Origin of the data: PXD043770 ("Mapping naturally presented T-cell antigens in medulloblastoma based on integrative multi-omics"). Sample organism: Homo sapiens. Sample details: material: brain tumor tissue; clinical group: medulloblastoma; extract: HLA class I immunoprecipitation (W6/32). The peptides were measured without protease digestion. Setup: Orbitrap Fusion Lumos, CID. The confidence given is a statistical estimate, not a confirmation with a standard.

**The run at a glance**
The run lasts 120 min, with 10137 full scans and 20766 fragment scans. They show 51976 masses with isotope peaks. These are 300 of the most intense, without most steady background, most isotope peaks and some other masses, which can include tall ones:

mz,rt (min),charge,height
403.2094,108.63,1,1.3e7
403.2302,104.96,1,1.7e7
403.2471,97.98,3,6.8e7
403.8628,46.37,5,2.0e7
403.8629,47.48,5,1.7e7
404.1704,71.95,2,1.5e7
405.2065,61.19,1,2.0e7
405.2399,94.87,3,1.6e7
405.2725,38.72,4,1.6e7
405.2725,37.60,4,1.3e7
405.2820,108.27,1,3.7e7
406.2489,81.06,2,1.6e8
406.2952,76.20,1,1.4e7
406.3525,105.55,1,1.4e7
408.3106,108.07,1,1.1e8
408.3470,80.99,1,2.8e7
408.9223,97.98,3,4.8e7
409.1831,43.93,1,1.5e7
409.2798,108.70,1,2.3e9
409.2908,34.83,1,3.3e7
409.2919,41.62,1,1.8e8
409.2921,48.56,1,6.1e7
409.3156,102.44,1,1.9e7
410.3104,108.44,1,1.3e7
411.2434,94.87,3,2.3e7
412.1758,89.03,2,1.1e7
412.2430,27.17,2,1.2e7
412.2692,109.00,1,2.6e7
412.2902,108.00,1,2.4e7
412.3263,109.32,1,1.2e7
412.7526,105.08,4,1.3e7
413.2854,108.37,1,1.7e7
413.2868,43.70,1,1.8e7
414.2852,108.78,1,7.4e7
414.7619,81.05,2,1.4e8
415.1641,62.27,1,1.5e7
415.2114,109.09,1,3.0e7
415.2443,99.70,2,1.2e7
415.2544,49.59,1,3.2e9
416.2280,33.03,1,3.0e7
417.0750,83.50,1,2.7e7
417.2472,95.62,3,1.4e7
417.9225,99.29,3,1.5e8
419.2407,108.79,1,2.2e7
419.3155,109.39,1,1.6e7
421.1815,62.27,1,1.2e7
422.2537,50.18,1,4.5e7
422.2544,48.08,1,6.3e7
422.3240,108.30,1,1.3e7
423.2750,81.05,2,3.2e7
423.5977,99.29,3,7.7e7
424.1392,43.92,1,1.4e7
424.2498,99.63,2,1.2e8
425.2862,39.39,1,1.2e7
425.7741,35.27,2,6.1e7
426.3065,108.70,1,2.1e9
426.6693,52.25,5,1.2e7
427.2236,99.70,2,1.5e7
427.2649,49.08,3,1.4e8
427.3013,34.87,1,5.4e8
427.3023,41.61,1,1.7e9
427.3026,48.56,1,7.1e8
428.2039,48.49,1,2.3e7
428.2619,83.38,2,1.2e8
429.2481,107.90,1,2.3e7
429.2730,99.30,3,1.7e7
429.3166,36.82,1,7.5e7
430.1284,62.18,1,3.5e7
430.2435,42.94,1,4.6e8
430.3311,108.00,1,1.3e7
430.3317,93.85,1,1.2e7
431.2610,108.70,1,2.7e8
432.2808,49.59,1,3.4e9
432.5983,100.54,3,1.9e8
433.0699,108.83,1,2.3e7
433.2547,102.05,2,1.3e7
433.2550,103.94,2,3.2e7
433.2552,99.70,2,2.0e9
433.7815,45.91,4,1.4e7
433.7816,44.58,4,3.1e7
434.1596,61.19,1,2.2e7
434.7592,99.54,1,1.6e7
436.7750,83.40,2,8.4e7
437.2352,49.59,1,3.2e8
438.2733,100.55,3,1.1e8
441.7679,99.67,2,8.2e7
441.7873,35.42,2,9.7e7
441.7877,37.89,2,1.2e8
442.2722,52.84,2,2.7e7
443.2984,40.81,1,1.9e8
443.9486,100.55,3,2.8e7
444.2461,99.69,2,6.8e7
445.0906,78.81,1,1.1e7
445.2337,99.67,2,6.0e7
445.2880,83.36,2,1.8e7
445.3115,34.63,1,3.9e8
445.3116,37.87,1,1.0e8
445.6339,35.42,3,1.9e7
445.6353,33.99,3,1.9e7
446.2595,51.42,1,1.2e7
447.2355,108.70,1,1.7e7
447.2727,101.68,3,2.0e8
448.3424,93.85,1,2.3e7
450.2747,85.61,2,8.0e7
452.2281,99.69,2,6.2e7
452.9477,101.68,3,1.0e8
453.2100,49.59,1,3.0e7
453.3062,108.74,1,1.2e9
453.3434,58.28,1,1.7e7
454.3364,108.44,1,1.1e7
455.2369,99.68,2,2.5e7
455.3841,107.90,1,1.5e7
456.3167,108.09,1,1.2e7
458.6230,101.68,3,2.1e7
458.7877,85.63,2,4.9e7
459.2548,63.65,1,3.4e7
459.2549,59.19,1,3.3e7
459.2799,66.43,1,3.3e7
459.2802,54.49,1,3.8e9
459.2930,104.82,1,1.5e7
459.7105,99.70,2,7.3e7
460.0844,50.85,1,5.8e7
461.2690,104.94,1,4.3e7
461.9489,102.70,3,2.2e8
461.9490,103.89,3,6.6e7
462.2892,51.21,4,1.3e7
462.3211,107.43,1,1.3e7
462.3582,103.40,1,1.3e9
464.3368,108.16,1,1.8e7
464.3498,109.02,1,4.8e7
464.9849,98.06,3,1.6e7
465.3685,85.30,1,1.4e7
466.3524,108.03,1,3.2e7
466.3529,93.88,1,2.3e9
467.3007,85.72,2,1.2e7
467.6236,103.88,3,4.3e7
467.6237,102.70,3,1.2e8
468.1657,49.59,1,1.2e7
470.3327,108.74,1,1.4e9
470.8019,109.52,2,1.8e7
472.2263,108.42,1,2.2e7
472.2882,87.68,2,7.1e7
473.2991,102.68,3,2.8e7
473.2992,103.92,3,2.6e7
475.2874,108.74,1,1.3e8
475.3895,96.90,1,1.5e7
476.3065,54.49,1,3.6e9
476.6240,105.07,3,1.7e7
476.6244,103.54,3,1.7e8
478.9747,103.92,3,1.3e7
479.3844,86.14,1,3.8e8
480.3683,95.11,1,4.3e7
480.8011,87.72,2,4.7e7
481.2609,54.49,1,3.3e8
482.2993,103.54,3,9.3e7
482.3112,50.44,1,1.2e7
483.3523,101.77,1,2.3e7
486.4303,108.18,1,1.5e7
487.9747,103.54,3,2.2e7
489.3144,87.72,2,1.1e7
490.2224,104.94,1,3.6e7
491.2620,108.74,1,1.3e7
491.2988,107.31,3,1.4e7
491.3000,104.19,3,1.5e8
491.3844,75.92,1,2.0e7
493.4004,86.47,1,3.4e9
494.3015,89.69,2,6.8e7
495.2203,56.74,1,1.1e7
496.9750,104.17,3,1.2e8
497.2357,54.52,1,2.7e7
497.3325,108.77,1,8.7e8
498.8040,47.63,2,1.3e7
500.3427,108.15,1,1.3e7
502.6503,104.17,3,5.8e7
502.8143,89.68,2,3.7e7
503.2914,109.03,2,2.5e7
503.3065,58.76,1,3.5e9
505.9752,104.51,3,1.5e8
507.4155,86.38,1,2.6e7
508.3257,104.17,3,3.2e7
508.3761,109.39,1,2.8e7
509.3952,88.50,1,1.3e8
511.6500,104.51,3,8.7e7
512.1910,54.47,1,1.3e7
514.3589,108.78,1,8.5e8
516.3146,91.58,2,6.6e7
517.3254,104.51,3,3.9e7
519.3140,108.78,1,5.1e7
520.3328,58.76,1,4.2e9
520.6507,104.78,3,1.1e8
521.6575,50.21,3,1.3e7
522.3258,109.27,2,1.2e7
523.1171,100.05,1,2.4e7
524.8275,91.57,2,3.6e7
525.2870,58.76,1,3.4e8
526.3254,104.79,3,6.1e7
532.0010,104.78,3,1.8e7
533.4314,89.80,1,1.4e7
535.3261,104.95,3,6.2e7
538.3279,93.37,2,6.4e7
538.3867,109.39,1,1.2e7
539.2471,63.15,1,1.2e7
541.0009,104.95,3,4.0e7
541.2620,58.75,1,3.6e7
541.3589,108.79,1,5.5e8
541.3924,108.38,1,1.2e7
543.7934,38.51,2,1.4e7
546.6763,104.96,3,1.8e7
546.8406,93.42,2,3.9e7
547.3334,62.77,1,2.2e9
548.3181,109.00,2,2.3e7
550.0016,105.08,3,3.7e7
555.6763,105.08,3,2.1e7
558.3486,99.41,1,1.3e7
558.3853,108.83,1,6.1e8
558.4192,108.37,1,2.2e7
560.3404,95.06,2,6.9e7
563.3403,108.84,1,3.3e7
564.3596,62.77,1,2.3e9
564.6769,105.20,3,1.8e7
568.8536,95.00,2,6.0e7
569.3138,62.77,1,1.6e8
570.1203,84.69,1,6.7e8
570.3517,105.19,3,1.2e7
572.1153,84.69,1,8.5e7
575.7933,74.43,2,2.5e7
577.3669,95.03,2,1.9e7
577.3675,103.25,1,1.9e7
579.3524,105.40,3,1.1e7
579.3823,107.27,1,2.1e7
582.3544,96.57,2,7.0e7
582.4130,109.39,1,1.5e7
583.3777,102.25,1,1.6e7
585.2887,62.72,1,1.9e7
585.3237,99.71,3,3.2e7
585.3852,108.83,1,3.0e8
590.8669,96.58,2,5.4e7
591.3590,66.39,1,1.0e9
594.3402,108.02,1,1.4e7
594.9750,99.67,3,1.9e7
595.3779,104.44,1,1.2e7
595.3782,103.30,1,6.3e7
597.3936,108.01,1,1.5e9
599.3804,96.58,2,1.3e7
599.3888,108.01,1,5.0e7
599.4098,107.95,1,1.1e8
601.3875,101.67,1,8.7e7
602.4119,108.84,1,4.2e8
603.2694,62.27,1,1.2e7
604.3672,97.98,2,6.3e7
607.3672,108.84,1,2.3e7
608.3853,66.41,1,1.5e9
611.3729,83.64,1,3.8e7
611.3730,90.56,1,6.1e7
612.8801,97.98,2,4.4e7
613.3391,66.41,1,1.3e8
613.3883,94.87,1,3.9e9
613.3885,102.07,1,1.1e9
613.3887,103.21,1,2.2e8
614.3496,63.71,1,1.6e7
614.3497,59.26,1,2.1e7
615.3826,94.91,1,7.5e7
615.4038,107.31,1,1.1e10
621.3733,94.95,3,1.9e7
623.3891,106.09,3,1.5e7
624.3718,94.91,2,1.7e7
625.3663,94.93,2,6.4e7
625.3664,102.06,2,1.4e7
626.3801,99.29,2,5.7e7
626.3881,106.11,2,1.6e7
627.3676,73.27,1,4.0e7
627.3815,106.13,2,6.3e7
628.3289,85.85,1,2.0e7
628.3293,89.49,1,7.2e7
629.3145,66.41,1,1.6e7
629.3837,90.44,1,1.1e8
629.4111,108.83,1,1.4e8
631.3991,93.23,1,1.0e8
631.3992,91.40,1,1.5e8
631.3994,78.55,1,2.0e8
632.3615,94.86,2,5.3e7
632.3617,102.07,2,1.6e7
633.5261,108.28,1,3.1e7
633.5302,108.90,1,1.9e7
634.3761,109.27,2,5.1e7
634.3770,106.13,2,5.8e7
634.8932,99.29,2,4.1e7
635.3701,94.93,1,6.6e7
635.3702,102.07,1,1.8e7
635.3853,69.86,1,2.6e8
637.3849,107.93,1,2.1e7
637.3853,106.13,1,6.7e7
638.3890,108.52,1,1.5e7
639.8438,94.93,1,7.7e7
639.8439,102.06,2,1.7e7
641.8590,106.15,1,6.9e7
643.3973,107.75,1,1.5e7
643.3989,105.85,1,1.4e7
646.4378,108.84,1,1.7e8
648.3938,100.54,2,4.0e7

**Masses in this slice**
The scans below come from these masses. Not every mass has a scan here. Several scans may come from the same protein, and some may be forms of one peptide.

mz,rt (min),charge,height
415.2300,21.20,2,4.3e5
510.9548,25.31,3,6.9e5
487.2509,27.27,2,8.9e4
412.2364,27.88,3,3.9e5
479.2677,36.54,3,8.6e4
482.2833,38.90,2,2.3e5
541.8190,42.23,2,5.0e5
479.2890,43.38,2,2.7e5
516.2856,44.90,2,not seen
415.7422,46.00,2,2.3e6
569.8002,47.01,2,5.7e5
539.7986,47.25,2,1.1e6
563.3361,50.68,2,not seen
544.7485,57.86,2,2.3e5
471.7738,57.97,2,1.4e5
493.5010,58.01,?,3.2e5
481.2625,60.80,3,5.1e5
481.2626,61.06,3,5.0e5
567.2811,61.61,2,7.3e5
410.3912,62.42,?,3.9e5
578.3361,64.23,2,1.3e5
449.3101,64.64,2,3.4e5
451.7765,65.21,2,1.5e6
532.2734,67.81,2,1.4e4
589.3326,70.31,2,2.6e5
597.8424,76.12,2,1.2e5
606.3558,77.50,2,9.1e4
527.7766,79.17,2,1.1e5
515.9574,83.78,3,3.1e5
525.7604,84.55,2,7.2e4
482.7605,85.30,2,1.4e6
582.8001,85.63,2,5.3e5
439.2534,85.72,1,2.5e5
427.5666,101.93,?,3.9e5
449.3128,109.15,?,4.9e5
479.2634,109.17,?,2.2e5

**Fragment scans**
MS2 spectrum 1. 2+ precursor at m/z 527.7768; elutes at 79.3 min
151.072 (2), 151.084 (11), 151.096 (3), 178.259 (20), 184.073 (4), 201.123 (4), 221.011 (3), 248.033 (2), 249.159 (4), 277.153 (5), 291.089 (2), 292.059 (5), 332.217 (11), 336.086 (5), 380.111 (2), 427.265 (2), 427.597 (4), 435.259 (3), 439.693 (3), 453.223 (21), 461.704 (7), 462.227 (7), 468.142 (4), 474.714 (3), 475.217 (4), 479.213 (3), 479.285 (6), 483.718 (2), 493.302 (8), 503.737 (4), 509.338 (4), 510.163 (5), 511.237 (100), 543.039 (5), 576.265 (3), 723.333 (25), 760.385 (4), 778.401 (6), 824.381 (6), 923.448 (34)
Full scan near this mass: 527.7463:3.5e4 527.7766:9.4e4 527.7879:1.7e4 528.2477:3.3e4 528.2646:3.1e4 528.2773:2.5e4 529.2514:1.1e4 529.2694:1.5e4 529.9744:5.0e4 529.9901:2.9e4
Putative IDs:
* IYPDSFTVL, 0.99
Annotated peaks: y(3) = 332.217, y(4) = 479.285, y(7) = 778.401, b(2) = 277.153, b(5) = 576.265, b(6) = 723.333, b(7) = 824.381, b(8) = 923.448, y(7)-H2O = 760.385, a(2) = 249.159

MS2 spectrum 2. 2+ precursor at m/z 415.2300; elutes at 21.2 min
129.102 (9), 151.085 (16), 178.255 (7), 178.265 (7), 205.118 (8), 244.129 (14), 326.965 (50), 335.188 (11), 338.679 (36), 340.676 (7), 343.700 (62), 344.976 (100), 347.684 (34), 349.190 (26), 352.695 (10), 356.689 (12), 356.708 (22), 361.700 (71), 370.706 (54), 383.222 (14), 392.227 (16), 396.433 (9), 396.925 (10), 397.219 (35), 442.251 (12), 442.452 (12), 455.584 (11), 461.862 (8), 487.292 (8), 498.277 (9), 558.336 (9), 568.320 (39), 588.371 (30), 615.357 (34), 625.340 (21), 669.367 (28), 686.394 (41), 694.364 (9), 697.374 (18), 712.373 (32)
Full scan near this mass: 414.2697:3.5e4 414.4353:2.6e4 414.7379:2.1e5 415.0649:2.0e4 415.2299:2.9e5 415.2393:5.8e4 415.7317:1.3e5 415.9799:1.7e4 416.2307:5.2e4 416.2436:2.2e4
Putative IDs:
* TPRGGVGSV, 0.90
Annotated peaks: y(2) = 205.118, b(6) = 568.320, b(7) = 625.340, b(8) = 712.373, b(8)^2+ = 356.689, y(3)-H2O = 244.129, b(8)-H2O = 694.364, b(8)-H2O^2+ = 347.684
Likely also present: AAAGARAQL (2+, m/z 414.74): b(6) = 498.277, y(5) = 558.336, y(6) = 615.357, y(7) = 686.394, b(8) = 697.374

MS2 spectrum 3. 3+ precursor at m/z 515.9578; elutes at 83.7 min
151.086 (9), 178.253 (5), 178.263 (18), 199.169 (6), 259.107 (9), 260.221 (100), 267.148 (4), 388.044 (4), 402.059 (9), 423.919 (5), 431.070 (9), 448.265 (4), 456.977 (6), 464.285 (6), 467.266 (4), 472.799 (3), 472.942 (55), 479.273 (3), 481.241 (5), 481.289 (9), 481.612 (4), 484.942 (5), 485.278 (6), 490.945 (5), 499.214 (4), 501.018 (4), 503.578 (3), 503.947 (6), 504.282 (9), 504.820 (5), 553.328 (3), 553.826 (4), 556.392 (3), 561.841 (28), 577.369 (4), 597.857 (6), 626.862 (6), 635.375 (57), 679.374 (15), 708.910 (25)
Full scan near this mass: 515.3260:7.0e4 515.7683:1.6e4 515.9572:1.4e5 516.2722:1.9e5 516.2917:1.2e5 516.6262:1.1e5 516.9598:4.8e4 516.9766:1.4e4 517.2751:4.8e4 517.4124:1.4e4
Putative IDs:
* [Acetyl]-SFFNFRKIFKLG, 0.99
Annotated peaks: y(4) = 464.285, y(5) = 577.369, y(8)^2+ = 504.820, y(9)^2+ = 561.841, y(10)^2+ = 635.375, y(10)^3+ = 423.919, y(11)^2+ = 708.910, y(11)^3+ = 472.942, b(10)^2+ = 679.374, y(9)-NH3^2+ = 553.328, y(10)-NH3^2+ = 626.862, b(2)-H2O = 259.107, y(9)-NH3^2+ iso1 = 553.826

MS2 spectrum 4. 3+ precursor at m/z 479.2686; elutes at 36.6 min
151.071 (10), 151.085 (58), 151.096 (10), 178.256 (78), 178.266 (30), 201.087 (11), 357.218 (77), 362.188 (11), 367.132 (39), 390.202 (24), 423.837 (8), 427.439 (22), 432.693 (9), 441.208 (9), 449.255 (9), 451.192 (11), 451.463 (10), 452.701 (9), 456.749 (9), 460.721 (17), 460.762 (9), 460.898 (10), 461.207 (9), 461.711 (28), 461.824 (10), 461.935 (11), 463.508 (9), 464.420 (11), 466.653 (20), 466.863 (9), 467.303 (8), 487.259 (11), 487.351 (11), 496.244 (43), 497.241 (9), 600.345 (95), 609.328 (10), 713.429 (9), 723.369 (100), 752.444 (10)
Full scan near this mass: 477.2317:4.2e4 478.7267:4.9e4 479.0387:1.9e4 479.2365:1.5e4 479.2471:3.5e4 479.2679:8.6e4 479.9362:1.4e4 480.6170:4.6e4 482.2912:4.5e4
Putative IDs:
* RTTQIINITM[Oxidation]TK, 0.90
Annotated peaks: y(4) = 496.244, y(5) = 609.328, y(6) = 723.369, y(6)^2+ = 362.188, b(4) = 487.259, b(5) = 600.345, b(6) = 713.429, b(6)^2+ = 357.218

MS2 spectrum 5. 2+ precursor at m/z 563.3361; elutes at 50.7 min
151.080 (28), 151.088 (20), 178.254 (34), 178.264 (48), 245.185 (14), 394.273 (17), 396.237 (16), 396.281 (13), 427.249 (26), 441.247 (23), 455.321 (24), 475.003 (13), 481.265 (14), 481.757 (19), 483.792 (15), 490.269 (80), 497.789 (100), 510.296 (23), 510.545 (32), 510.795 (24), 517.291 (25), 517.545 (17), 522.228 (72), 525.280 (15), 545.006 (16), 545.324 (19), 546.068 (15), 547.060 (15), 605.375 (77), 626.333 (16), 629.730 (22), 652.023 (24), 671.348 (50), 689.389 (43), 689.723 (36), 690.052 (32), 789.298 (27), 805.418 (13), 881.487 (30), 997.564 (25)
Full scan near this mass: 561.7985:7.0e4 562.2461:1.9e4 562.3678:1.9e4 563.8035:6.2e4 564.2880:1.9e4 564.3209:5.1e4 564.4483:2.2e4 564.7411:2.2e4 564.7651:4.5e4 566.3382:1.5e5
Putative IDs:
* KYLEHPLLL, 0.65
Annotated peaks: y(2) = 245.185, y(4) = 455.321, y(8) = 997.564, b(5) = 671.348, b(7) = 881.487, b(7)^2+ = 441.247, b(8)^2+ = 497.789

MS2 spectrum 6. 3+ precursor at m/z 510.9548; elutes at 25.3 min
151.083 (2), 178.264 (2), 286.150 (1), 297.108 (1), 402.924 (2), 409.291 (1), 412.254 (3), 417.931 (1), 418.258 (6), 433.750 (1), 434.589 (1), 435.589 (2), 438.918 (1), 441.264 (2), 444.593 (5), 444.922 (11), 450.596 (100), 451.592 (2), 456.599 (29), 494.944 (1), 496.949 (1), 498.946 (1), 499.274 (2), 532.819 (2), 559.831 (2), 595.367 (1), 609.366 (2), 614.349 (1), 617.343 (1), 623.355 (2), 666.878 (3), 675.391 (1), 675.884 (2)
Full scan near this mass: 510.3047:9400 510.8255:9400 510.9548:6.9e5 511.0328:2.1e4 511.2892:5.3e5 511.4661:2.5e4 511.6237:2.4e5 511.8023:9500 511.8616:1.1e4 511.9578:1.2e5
Putative IDs:
* [Acetyl]-SRPVRNRKVVDY, 0.90
Annotated peaks: y(2) = 297.108, y(10)^2+ = 623.355, b(2) = 286.150, b(11)^2+ = 675.391, y(10)-H2O^2+ = 614.349, b(9)-NH3^2+ = 559.831, b(10)-NH3^2+ = 609.366, b(11)-NH3^2+ = 666.878

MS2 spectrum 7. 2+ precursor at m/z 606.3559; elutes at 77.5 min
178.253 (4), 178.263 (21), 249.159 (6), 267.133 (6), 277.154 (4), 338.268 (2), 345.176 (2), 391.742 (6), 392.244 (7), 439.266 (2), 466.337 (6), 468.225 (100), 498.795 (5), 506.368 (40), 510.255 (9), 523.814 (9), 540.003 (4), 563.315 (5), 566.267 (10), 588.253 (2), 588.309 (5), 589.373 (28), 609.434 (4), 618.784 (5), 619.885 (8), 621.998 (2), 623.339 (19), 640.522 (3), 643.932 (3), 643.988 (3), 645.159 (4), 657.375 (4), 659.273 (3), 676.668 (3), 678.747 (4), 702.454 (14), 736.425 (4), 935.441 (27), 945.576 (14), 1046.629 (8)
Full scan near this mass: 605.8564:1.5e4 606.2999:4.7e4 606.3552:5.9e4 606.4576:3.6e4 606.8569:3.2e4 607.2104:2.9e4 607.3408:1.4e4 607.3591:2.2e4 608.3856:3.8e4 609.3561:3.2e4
Putative IDs:
* KYLAILGSVTF, 0.99
Annotated peaks: y(2) = 267.133, y(5) = 510.255, y(6) = 623.339, y(7) = 736.425, b(5) = 589.373, b(6) = 702.454, b(9) = 945.576, b(10) = 1046.629, b(10)^2+ = 523.814, int(GSVT) = 345.176

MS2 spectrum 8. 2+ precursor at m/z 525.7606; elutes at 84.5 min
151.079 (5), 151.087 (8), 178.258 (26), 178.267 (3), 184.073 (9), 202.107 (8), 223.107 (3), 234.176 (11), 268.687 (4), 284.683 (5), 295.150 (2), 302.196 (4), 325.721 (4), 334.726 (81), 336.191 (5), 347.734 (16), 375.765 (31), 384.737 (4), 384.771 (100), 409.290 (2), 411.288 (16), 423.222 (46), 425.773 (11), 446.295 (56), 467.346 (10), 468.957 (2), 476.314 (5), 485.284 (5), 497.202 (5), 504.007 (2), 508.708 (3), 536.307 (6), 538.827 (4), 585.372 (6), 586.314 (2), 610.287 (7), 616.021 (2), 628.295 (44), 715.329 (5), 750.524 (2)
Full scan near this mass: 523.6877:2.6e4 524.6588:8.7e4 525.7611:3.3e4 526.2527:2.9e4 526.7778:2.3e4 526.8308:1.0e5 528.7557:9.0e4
Putative IDs:
* SYTYLSLGF, 0.99
Annotated peaks: y(2) = 223.107, y(3) = 336.191, y(4) = 423.222, y(5) = 536.307, b(5) = 628.295, b(6) = 715.329, b(4)-H2O = 497.202, b(5)-H2O = 610.287

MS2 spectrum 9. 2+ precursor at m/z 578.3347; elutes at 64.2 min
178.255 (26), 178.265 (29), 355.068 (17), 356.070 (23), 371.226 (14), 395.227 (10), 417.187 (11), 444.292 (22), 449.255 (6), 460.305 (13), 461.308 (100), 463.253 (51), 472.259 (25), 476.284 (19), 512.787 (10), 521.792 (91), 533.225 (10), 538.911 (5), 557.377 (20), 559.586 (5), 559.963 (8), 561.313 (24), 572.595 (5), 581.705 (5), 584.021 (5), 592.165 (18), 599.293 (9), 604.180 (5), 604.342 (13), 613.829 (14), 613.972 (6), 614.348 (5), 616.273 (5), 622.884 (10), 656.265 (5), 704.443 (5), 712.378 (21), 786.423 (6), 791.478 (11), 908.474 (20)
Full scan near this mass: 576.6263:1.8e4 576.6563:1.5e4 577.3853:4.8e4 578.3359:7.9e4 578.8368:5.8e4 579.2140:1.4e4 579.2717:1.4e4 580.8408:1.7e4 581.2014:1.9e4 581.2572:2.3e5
Putative IDs:
* [Gln->pyro-Glu]-QPRSFLGRVL, 0.99
Annotated peaks: y(4) = 444.292, y(5) = 557.377, y(6) = 704.443, y(7) = 791.478, b(5) = 599.293, b(6) = 712.378, b(8)^2+ = 463.253, b(9)^2+ = 512.787, b(8)-NH3 = 908.474

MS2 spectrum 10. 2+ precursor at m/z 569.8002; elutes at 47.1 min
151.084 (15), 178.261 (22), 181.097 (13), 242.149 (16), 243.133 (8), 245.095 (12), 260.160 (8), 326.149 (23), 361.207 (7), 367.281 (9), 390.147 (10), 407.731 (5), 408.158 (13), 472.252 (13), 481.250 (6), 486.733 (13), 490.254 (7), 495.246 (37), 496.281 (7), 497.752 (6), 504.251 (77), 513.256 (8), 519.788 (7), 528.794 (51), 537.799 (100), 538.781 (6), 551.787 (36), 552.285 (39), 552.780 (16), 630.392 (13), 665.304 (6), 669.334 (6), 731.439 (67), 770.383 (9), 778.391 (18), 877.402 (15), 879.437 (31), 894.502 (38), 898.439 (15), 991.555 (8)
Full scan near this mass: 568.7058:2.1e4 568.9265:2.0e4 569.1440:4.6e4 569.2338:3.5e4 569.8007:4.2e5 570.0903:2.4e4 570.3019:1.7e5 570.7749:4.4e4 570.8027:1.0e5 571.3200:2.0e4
Putative IDs:
* M[Oxidation]PYTRLTQL, 0.99
Annotated peaks: y(2) = 260.160, y(3) = 361.207, y(5) = 630.392, y(6) = 731.439, y(7) = 894.502, y(8) = 991.555, y(8)^2+ = 496.281, b(2) = 245.095, b(3) = 408.158, b(5) = 665.304, b(6) = 778.391, b(7) = 879.437, b(8)^2+ = 504.251, y(2)-H2O = 242.149, y(2)-NH3 = 243.133, b(2)-CH4SO = 181.097, b(3)-H2O = 390.147, b(8)-H2O^2+ = 495.246, p-CH4SO^2+ = 537.799

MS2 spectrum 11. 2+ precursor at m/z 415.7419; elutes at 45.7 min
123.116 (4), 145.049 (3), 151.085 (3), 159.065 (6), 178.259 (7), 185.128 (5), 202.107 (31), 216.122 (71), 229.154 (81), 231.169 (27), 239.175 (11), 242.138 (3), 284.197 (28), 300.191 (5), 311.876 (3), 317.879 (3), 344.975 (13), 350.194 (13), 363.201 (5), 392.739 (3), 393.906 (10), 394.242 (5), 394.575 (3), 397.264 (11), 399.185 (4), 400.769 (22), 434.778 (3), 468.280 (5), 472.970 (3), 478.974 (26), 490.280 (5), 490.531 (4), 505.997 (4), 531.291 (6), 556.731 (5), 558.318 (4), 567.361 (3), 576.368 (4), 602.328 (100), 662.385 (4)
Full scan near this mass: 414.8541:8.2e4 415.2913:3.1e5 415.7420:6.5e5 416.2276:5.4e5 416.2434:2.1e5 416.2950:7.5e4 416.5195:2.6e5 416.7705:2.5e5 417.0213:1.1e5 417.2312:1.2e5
Putative IDs:
* APPPPAAPL, 0.98
Annotated peaks: y(2) = 229.154, y(3) = 300.191, y(5) = 468.280, y(7) = 662.385, b(4) = 363.201, b(6) = 531.291, b(7) = 602.328, b(2)-H2O = 151.085

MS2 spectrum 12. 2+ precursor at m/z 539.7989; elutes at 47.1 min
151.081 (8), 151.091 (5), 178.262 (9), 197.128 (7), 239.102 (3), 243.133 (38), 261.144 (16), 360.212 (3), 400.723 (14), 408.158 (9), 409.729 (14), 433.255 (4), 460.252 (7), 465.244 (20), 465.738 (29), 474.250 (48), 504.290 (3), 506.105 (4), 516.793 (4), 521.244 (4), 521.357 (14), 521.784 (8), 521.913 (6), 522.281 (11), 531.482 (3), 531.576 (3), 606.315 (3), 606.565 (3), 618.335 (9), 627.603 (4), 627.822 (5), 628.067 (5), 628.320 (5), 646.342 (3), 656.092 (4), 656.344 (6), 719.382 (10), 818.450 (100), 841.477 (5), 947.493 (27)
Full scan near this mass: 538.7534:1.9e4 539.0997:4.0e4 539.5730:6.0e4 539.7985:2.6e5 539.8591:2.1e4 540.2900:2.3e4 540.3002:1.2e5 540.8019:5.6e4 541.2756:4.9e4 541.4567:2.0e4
Putative IDs:
* RYIANTVEL, 0.99
Annotated peaks: y(2) = 261.144, y(3) = 360.212, y(6) = 646.342, b(3) = 433.255, b(4) = 504.290, b(5) = 618.335, b(6) = 719.382, b(7) = 818.450, b(7)^2+ = 409.729, b(8) = 947.493, b(8)^2+ = 474.250, y(2)-H2O = 243.133, b(7)-H2O^2+ = 400.723, b(8)-H2O^2+ = 465.244, b(8)-NH3^2+ = 465.738

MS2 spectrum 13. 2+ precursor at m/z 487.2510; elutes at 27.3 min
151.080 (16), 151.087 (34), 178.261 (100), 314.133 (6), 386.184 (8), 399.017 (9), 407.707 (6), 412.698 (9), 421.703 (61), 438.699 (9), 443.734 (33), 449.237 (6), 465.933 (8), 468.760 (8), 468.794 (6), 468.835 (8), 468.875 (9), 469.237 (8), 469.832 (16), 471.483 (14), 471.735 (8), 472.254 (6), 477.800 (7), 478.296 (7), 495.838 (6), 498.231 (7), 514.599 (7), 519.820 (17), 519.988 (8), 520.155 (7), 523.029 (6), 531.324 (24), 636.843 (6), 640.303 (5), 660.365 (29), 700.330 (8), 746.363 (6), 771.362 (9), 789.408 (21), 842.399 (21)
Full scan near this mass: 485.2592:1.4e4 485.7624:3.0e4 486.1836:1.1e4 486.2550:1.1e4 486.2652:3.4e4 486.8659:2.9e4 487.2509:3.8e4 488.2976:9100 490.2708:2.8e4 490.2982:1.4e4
Putative IDs:
* SPEETRAAL, 0.99
Annotated peaks: y(5) = 531.324, y(6) = 660.365, y(7) = 789.408, y(8)^2+ = 443.734, b(3) = 314.133, b(6) = 700.330, b(7) = 771.362, b(7)^2+ = 386.184, b(8) = 842.399, b(8)^2+ = 421.703, b(8)-H2O^2+ = 412.698

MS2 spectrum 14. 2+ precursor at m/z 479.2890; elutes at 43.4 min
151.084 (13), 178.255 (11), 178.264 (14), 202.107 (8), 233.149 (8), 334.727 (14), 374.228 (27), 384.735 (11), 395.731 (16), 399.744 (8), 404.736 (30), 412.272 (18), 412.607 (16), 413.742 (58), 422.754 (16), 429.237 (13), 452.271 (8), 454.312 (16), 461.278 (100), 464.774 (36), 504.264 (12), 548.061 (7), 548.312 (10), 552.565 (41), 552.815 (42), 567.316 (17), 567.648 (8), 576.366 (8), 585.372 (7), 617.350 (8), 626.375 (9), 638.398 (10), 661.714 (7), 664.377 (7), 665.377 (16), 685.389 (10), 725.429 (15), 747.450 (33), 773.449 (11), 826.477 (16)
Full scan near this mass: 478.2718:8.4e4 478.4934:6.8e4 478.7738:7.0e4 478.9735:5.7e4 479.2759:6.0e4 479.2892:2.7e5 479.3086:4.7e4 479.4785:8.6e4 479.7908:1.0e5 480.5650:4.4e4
Putative IDs:
* IARLPSSTL, 0.99
Annotated peaks: y(2) = 233.149, y(5) = 504.264, y(6) = 617.350, y(7) = 773.449, b(4) = 454.312, b(6) = 638.398, b(7) = 725.429, b(8) = 826.477, b(8)^2+ = 413.742, b(8)-H2O^2+ = 404.736

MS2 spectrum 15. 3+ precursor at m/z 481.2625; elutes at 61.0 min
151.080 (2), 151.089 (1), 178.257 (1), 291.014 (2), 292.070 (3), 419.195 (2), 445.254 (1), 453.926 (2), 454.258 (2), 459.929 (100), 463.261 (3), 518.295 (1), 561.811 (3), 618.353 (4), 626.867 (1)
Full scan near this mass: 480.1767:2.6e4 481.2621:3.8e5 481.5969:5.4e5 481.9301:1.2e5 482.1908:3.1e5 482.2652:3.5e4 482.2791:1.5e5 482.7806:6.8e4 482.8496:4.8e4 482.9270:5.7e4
Putative IDs:
* [Acetyl]-M[Oxidation]LSFFRRTLGR, 0.60
Annotated peaks: y(10)^2+ = 626.867, y(8)-NH3^2+ = 518.295, y(9)-NH3^2+ = 561.811, y(10)-NH3^2+ = 618.353, p-CH4SO^3+ = 459.929

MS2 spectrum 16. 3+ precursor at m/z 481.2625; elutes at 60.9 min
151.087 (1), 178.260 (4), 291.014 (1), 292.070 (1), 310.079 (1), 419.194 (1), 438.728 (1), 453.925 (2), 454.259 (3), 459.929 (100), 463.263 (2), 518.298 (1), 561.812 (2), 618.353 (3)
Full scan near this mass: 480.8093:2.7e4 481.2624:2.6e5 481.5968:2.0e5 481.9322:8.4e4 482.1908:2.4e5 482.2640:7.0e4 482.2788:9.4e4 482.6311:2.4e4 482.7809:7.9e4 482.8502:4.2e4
Putative IDs:
* [Acetyl]-M[Oxidation]LSFFRRTLGR, 0.50
* GYVVLFSSAFPLAA, 0.20
Annotated peaks for the leading candidate: y(8)-NH3^2+ = 518.298, y(9)-NH3^2+ = 561.812, y(10)-NH3^2+ = 618.353, p-CH4SO^3+ = 459.929

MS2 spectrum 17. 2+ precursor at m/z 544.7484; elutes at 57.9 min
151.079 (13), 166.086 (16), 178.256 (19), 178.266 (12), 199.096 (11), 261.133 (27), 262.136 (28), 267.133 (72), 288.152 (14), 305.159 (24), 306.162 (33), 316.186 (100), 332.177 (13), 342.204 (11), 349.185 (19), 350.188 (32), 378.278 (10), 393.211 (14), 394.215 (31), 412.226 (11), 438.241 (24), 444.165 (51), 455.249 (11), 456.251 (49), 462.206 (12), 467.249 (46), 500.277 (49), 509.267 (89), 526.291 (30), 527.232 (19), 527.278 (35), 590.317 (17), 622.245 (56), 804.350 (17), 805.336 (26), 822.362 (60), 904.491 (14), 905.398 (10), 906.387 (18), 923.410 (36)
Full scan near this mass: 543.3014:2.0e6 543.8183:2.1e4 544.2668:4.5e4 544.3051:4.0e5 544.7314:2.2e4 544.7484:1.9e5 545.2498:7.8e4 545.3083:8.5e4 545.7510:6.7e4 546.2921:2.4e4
Putative IDs:
* TYNDQSITF, 0.90
Annotated peaks: y(1) = 166.086, y(2) = 267.133, y(4) = 467.249, b(5) = 622.245, b(7) = 822.362, b(8) = 923.410, b(7)-H2O = 804.350, b(7)-NH3 = 805.336, b(8)-H2O = 905.398, b(8)-NH3 = 906.387

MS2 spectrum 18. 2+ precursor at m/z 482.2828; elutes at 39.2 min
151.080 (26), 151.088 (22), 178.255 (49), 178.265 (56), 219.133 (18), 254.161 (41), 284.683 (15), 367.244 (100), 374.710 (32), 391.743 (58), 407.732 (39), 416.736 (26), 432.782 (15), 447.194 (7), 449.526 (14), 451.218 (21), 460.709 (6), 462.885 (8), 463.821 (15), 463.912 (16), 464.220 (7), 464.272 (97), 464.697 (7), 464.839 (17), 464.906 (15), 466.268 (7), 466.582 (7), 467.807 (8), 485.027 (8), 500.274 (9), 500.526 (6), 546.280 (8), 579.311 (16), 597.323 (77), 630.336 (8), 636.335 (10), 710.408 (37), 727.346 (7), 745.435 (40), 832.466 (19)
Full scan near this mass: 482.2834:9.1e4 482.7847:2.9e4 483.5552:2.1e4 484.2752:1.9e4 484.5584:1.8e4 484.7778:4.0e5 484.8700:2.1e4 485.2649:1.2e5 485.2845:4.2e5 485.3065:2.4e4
Putative IDs:
* RPLPPPSSL, 0.95
Annotated peaks: y(2) = 219.133, y(5) = 500.274, y(6) = 597.323, y(7) = 710.408, b(2) = 254.161, b(3) = 367.244, b(7) = 745.435, b(8) = 832.466, b(8)^2+ = 416.736, y(6)-H2O = 579.311, b(8)-H2O^2+ = 407.732

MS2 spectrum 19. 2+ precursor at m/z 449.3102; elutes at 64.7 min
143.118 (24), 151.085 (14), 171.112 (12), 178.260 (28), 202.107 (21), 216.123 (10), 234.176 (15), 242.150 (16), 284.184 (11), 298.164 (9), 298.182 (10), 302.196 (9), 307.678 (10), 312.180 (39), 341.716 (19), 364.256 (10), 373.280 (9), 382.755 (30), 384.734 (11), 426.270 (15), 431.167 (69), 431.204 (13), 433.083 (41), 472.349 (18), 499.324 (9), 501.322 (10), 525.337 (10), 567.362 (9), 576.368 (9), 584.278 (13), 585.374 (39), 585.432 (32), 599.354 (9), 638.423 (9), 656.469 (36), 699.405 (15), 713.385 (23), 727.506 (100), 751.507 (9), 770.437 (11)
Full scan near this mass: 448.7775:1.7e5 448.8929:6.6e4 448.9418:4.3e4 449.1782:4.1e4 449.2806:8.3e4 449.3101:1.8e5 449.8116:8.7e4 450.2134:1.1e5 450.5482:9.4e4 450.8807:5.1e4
Putative IDs:
* GLAALVILK, 0.99
Annotated peaks: y(3) = 373.280, y(4) = 472.349, y(5) = 585.432, y(6) = 656.469, y(7) = 727.506, y(7)^2+ = 364.256, b(2) = 171.112, b(3) = 242.150, b(5) = 426.270, b(6) = 525.337, b(7) = 638.423, b(8) = 751.507, a(2) = 143.118

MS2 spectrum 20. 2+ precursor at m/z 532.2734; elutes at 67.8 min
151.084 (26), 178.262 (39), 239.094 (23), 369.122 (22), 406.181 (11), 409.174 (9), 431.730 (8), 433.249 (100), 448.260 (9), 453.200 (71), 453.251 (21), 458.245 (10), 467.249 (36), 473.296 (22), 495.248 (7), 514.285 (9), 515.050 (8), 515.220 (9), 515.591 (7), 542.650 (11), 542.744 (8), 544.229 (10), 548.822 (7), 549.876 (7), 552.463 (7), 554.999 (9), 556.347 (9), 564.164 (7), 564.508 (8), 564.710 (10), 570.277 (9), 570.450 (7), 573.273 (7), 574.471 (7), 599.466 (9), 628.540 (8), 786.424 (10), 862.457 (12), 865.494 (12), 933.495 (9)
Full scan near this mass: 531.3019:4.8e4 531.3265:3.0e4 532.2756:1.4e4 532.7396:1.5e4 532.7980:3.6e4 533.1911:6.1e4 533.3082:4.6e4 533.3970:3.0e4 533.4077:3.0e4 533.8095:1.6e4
Putative IDs: not identified

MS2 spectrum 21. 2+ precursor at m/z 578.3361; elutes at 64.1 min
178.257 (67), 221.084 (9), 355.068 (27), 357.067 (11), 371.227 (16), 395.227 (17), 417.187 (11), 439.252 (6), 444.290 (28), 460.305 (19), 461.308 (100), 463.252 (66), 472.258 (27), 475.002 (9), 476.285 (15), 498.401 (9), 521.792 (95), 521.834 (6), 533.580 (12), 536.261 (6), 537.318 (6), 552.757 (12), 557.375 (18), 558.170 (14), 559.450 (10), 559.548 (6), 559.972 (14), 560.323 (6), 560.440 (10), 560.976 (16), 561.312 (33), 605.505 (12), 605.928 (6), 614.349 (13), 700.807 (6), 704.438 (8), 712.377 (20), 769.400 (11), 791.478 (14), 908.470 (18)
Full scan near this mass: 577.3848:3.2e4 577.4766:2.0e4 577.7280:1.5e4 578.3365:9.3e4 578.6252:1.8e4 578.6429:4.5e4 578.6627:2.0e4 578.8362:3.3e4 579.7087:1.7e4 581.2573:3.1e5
Same precursor as scan 9 and at about the same time. Recurring here: scan 9's b(6), b(8)^2+, y(4), y(5), y(6) and y(7).
Putative IDs:
* [Gln->pyro-Glu]-QPRSFLGRVL, 0.99
Annotated peaks: y(4) = 444.290, y(5) = 557.375, y(6) = 704.438, y(7) = 791.478, b(6) = 712.377, b(7) = 769.400, b(8)^2+ = 463.252, b(8)-NH3 = 908.470

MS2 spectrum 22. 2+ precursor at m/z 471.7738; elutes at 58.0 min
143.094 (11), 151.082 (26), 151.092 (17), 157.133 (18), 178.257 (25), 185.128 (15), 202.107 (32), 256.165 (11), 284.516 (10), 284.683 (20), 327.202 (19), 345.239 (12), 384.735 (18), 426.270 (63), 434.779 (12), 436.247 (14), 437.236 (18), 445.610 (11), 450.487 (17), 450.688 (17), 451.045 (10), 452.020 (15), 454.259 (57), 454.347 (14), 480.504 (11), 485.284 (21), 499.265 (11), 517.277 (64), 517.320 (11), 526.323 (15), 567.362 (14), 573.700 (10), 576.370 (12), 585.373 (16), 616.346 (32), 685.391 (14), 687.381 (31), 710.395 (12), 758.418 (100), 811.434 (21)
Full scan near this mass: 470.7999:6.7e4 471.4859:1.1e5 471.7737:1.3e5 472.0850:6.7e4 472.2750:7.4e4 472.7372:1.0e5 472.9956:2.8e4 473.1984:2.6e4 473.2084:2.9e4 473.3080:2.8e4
Putative IDs:
* AIAAVFHTL, 0.99
Annotated peaks: y(4) = 517.277, y(5) = 616.346, y(6) = 687.381, y(7) = 758.418, b(2) = 185.128, b(3) = 256.165, b(4) = 327.202, b(5) = 426.270, b(7) = 710.395, y(4)-H2O = 499.265, a(2) = 157.133

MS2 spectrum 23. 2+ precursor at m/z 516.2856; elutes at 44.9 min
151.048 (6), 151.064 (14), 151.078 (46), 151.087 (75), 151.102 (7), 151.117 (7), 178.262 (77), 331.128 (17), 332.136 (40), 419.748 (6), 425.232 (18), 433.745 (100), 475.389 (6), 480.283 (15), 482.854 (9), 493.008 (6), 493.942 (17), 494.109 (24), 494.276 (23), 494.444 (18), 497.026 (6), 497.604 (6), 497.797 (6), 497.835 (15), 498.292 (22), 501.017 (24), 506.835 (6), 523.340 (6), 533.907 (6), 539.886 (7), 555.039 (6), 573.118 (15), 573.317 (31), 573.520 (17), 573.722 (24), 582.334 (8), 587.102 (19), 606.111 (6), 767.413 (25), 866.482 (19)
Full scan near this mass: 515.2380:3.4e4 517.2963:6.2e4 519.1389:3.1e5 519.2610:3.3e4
Putative IDs:
* RPSQLGQVF, 0.40
Annotated peaks: b(5) = 582.334, b(7) = 767.413, b(8) = 866.482, b(8)^2+ = 433.745, b(8)-NH3^2+ = 425.232

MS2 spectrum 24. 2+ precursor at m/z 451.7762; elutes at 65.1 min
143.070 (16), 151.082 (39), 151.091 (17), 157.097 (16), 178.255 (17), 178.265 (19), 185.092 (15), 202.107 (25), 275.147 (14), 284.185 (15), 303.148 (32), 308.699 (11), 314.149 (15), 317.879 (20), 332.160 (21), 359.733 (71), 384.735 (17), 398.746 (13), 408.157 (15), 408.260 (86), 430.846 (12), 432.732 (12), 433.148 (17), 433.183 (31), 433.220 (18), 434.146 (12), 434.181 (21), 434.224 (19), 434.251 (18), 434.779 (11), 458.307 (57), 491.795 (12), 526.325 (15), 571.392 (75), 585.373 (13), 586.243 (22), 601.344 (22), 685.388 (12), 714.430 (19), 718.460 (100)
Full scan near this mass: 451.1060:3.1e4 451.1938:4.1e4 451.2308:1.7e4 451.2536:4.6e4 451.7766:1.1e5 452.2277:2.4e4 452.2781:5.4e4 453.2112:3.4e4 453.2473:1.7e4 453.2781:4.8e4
Putative IDs:
* SPFLRIGL, 0.99
Annotated peaks: y(4) = 458.307, y(5) = 571.392, y(6) = 718.460, y(6)^2+ = 359.733, y(7)^2+ = 408.260, b(2) = 185.092, b(3) = 332.160, b(5) = 601.344, b(6) = 714.430, b(3)-H2O = 314.149, a(2) = 157.097

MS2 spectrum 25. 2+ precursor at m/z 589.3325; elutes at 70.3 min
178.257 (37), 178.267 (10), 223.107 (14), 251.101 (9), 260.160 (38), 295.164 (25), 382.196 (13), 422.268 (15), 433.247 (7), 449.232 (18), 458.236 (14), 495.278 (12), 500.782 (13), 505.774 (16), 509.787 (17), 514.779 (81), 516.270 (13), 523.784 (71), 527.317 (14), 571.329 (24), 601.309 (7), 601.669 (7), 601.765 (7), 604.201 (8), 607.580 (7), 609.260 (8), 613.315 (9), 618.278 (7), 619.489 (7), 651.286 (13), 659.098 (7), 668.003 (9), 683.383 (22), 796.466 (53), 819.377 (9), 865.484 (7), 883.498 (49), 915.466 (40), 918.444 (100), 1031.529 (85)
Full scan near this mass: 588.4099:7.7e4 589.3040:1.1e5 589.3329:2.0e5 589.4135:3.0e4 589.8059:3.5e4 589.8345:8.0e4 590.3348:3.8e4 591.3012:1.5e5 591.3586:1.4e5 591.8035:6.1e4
Putative IDs:
* GPRATSILSYL, 0.90
Annotated peaks: y(2) = 295.164, y(3) = 382.196, y(4) = 495.278, b(7) = 683.383, b(8) = 796.466, b(9) = 883.498, b(10)^2+ = 523.784, b(9)-H2O = 865.484, b(9)-H2O^2+ = 433.247, b(10)-H2O^2+ = 514.779

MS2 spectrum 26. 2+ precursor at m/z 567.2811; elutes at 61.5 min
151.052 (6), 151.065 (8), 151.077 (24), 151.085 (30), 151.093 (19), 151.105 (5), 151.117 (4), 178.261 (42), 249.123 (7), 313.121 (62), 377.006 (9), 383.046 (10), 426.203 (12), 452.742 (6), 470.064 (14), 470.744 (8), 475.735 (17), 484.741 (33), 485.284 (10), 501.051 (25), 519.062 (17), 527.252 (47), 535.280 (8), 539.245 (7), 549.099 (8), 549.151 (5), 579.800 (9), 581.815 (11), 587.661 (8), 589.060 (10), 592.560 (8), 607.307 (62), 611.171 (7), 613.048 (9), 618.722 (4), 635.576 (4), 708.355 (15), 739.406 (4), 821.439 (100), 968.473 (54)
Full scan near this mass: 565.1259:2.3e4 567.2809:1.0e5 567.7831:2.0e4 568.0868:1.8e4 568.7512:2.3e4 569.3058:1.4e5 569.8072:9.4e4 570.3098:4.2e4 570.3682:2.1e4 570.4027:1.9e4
Putative IDs:
* KYSDITIM[Oxidation]F, 0.99
Annotated peaks: y(2) = 313.121, y(3) = 426.203, y(4) = 527.252, b(5) = 607.307, b(6) = 708.355, b(7) = 821.439, b(8) = 968.473, b(8)^2+ = 484.741, y(2)-CH4SO = 249.123, b(8)-H2O^2+ = 475.735, p-CH4SO^2+ = 535.280

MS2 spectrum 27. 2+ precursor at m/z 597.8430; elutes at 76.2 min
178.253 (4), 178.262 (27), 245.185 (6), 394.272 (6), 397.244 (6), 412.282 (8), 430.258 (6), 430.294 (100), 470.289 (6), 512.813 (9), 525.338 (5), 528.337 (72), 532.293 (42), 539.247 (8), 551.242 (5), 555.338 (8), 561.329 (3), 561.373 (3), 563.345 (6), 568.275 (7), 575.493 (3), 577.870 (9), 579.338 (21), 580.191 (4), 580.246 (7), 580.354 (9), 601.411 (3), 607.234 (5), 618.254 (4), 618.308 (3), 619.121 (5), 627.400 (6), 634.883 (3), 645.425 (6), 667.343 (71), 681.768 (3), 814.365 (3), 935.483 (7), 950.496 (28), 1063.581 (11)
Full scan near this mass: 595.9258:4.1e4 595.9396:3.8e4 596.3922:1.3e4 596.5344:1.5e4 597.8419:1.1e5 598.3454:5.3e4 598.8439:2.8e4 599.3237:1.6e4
Putative IDs:
* KYFEVPSVLL, 0.90
Annotated peaks: y(2) = 245.185, y(5) = 528.337, y(6) = 627.400, b(4) = 568.275, b(5) = 667.343, b(8) = 950.496, b(9) = 1063.581, b(9)^2+ = 532.293, int(PSVL) = 397.244, int(YFEV) = 539.247

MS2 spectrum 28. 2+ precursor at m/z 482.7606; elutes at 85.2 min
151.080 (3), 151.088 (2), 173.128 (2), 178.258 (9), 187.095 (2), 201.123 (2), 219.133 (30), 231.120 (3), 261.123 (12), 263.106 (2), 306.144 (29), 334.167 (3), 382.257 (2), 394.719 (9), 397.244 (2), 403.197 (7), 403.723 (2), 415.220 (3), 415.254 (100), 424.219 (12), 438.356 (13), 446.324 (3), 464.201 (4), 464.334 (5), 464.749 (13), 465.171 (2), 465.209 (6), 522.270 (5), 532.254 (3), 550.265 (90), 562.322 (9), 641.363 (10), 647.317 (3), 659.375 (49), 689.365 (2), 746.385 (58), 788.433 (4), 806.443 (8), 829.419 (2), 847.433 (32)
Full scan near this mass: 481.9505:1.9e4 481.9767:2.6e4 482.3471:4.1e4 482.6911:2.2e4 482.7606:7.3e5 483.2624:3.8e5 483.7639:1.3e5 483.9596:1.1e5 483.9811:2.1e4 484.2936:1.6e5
Putative IDs:
* SAFPFPVTV, 0.99
Annotated peaks: y(2) = 219.133, y(4) = 415.254, y(5) = 562.322, y(6) = 659.375, y(7) = 806.443, b(3) = 306.144, b(4) = 403.197, b(5) = 550.265, b(6) = 647.317, b(7) = 746.385, b(8) = 847.433, y(2)-H2O = 201.123, y(4)-H2O = 397.244, y(6)-H2O = 641.363, y(7)-H2O = 788.433, b(5)-H2O = 532.254, b(8)-H2O = 829.419, a(5) = 522.270

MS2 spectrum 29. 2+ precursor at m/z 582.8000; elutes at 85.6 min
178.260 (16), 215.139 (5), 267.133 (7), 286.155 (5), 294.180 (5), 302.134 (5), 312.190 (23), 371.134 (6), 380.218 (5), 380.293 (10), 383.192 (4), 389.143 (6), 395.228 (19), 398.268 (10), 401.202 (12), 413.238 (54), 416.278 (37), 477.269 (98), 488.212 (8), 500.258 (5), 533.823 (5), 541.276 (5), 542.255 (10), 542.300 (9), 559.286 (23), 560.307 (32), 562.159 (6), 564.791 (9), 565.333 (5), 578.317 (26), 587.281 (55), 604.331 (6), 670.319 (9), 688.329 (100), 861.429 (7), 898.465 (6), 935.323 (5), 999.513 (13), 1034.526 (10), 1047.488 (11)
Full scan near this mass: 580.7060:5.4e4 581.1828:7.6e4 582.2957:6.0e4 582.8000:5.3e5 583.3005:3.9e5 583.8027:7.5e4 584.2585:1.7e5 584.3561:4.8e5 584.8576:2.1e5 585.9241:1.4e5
Putative IDs:
* VWSDVTPLTF, 0.99
Annotated peaks: y(2) = 267.133, y(3) = 380.218, y(4) = 477.269, y(5) = 578.317, b(2) = 286.155, b(4) = 488.212, b(5) = 587.281, b(6) = 688.329, b(8) = 898.465, b(9) = 999.513, y(5)-H2O = 560.307, y(8)-H2O = 861.429, b(6)-H2O = 670.319, a(5) = 559.286, int(LT) = 215.139, int(TPL-H2O) = 294.180, int(SDV) = 302.134, int(TPL) = 312.190, int(WSD-H2O) = 371.134, int(WSD) = 389.143, int(TPLT) = 413.238

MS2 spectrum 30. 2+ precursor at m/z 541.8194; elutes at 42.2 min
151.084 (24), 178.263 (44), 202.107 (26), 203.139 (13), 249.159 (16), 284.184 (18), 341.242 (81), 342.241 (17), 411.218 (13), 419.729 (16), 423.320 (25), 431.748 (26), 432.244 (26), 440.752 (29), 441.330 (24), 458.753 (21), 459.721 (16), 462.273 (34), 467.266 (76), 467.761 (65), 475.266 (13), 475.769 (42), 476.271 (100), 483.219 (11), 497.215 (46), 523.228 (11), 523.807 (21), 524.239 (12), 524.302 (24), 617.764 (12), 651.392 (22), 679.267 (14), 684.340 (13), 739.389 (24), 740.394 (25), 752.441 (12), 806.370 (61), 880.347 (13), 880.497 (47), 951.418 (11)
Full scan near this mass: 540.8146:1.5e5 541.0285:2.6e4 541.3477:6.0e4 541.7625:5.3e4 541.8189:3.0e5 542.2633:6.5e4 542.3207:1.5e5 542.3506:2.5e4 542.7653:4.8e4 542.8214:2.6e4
Putative IDs:
* LPRAVNTQAL, 0.90
Annotated peaks: y(2) = 203.139, y(4) = 432.244, b(6) = 651.392, b(7) = 752.441, b(8) = 880.497, b(8)^2+ = 440.752, b(9)^2+ = 476.271, b(8)-H2O^2+ = 431.748, b(9)-H2O^2+ = 467.266, b(9)-NH3^2+ = 467.761

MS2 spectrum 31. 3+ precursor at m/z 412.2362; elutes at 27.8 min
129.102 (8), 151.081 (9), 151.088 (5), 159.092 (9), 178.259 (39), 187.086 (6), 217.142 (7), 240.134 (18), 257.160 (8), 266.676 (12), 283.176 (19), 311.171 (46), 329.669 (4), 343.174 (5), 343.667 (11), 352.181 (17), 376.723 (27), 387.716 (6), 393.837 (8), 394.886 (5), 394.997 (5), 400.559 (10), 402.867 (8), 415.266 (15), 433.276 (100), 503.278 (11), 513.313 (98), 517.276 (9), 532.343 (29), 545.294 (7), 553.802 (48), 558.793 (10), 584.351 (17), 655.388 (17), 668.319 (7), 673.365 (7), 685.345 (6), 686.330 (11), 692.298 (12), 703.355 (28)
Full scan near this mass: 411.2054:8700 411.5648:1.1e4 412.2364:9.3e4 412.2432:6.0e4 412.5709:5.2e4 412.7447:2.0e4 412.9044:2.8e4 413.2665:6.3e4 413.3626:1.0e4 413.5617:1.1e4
Putative IDs:
* KTWTWVGTKK, 0.99
Annotated peaks: y(4) = 433.276, y(4)^2+ = 217.142, y(5) = 532.343, y(5)^2+ = 266.676, y(8)^2+ = 503.278, y(9)^2+ = 553.802, b(4) = 517.276, b(5) = 703.355, b(5)^2+ = 352.181, y(1)-H2O = 129.102, y(4)-H2O = 415.266, y(9)-NH3^2+ = 545.294, b(5)-H2O = 685.345, b(5)-NH3 = 686.330, b(5)-H2O^2+ = 343.174, b(5)-NH3^2+ = 343.667, Imm-W = 159.092
Likely also present: APAAPGRAL (2+, m/z 412.24): b(3) = 240.134, b(4) = 311.171, y(5) = 513.313, y(6) = 584.351, y(7) = 655.388

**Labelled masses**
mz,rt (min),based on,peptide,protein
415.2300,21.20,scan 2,TPRGGVGSV,KLHL8
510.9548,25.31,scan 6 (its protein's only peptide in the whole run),[Acetyl]-SRPVRNRKVVDY,NUCKS1 (rests on one peptide)
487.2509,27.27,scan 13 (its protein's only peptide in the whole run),SPEETRAAL,NTHL1 (rests on one peptide)
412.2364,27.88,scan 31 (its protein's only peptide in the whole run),KTWTWVGTKK,SELP (rests on one peptide)
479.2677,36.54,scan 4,RTTQIINITM[Oxidation]TK,NUMA1
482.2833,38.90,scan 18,RPLPPPSSL,RIPOR3
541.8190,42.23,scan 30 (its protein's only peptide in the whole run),LPRAVNTQAL,SNX2 (rests on one peptide)
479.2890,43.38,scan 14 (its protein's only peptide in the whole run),IARLPSSTL,KIF18B (rests on one peptide)
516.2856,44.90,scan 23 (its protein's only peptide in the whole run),RPSQLGQVF (only a guess),"SECISBP2L, if the peptide is right (rests on one peptide)"
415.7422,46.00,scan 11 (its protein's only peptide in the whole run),APPPPAAPL,SORT1 (rests on one peptide)
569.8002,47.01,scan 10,M[Oxidation]PYTRLTQL,GP1BA
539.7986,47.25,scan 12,RYIANTVEL,RPN2
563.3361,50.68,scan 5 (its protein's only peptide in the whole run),KYLEHPLLL (uncertain),"TTL, if the peptide is right (rests on one peptide)"
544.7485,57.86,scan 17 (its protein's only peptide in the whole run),TYNDQSITF,IL33 (rests on one peptide)
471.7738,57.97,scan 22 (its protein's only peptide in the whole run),AIAAVFHTL,ANKH (rests on one peptide)
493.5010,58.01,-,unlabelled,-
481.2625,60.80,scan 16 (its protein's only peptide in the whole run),[Acetyl]-M[Oxidation]LSFFRRTLGR (only a guess),"EPB41L5, if the peptide is right (rests on one peptide)"
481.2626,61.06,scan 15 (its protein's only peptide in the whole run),[Acetyl]-M[Oxidation]LSFFRRTLGR (uncertain),"EPB41L5, if the peptide is right (rests on one peptide)"
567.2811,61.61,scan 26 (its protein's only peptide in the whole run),KYSDITIM[Oxidation]F,GAMT (rests on one peptide)
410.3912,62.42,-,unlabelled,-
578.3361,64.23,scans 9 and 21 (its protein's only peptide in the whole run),[Gln->pyro-Glu]-QPRSFLGRVL,EXOC3L2 (rests on one peptide)
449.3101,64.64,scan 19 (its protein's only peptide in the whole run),GLAALVILK,FNTB (rests on one peptide)
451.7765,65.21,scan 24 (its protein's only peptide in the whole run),SPFLRIGL,PRKCQ (rests on one peptide)
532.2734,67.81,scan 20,unlabelled,-
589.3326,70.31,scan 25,GPRATSILSYL,RIPOR3
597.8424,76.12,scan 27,KYFEVPSVLL,ACTR10
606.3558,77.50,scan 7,KYLAILGSVTF,RPN2
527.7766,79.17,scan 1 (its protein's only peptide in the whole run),IYPDSFTVL,RWDD1 (rests on one peptide)
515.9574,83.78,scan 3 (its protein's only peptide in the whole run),[Acetyl]-SFFNFRKIFKLG,SLK (rests on one peptide)
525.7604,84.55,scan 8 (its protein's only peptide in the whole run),SYTYLSLGF,FTL (rests on one peptide)
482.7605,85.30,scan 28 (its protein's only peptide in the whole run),SAFPFPVTV,SLC35E1 (rests on one peptide)
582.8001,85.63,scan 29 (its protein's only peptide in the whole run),VWSDVTPLTF,MMP11 (rests on one peptide)
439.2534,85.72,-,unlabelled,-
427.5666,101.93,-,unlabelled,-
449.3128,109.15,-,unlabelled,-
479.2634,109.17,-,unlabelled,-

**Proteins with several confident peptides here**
- Scans 7 and 12: 2 peptides of Dolichyl-diphosphooligosaccharide--protein glycosyltransferase subunit 2 (RPN2, P04844). These scans cover residues 357-365 and 604-614 of its 631 residues.
- Scans 18 and 25: 2 peptides of RIPOR family member 3 (RIPOR3, Q96MK2). These scans cover residues 373-383 and 596-604 of its 946 residues.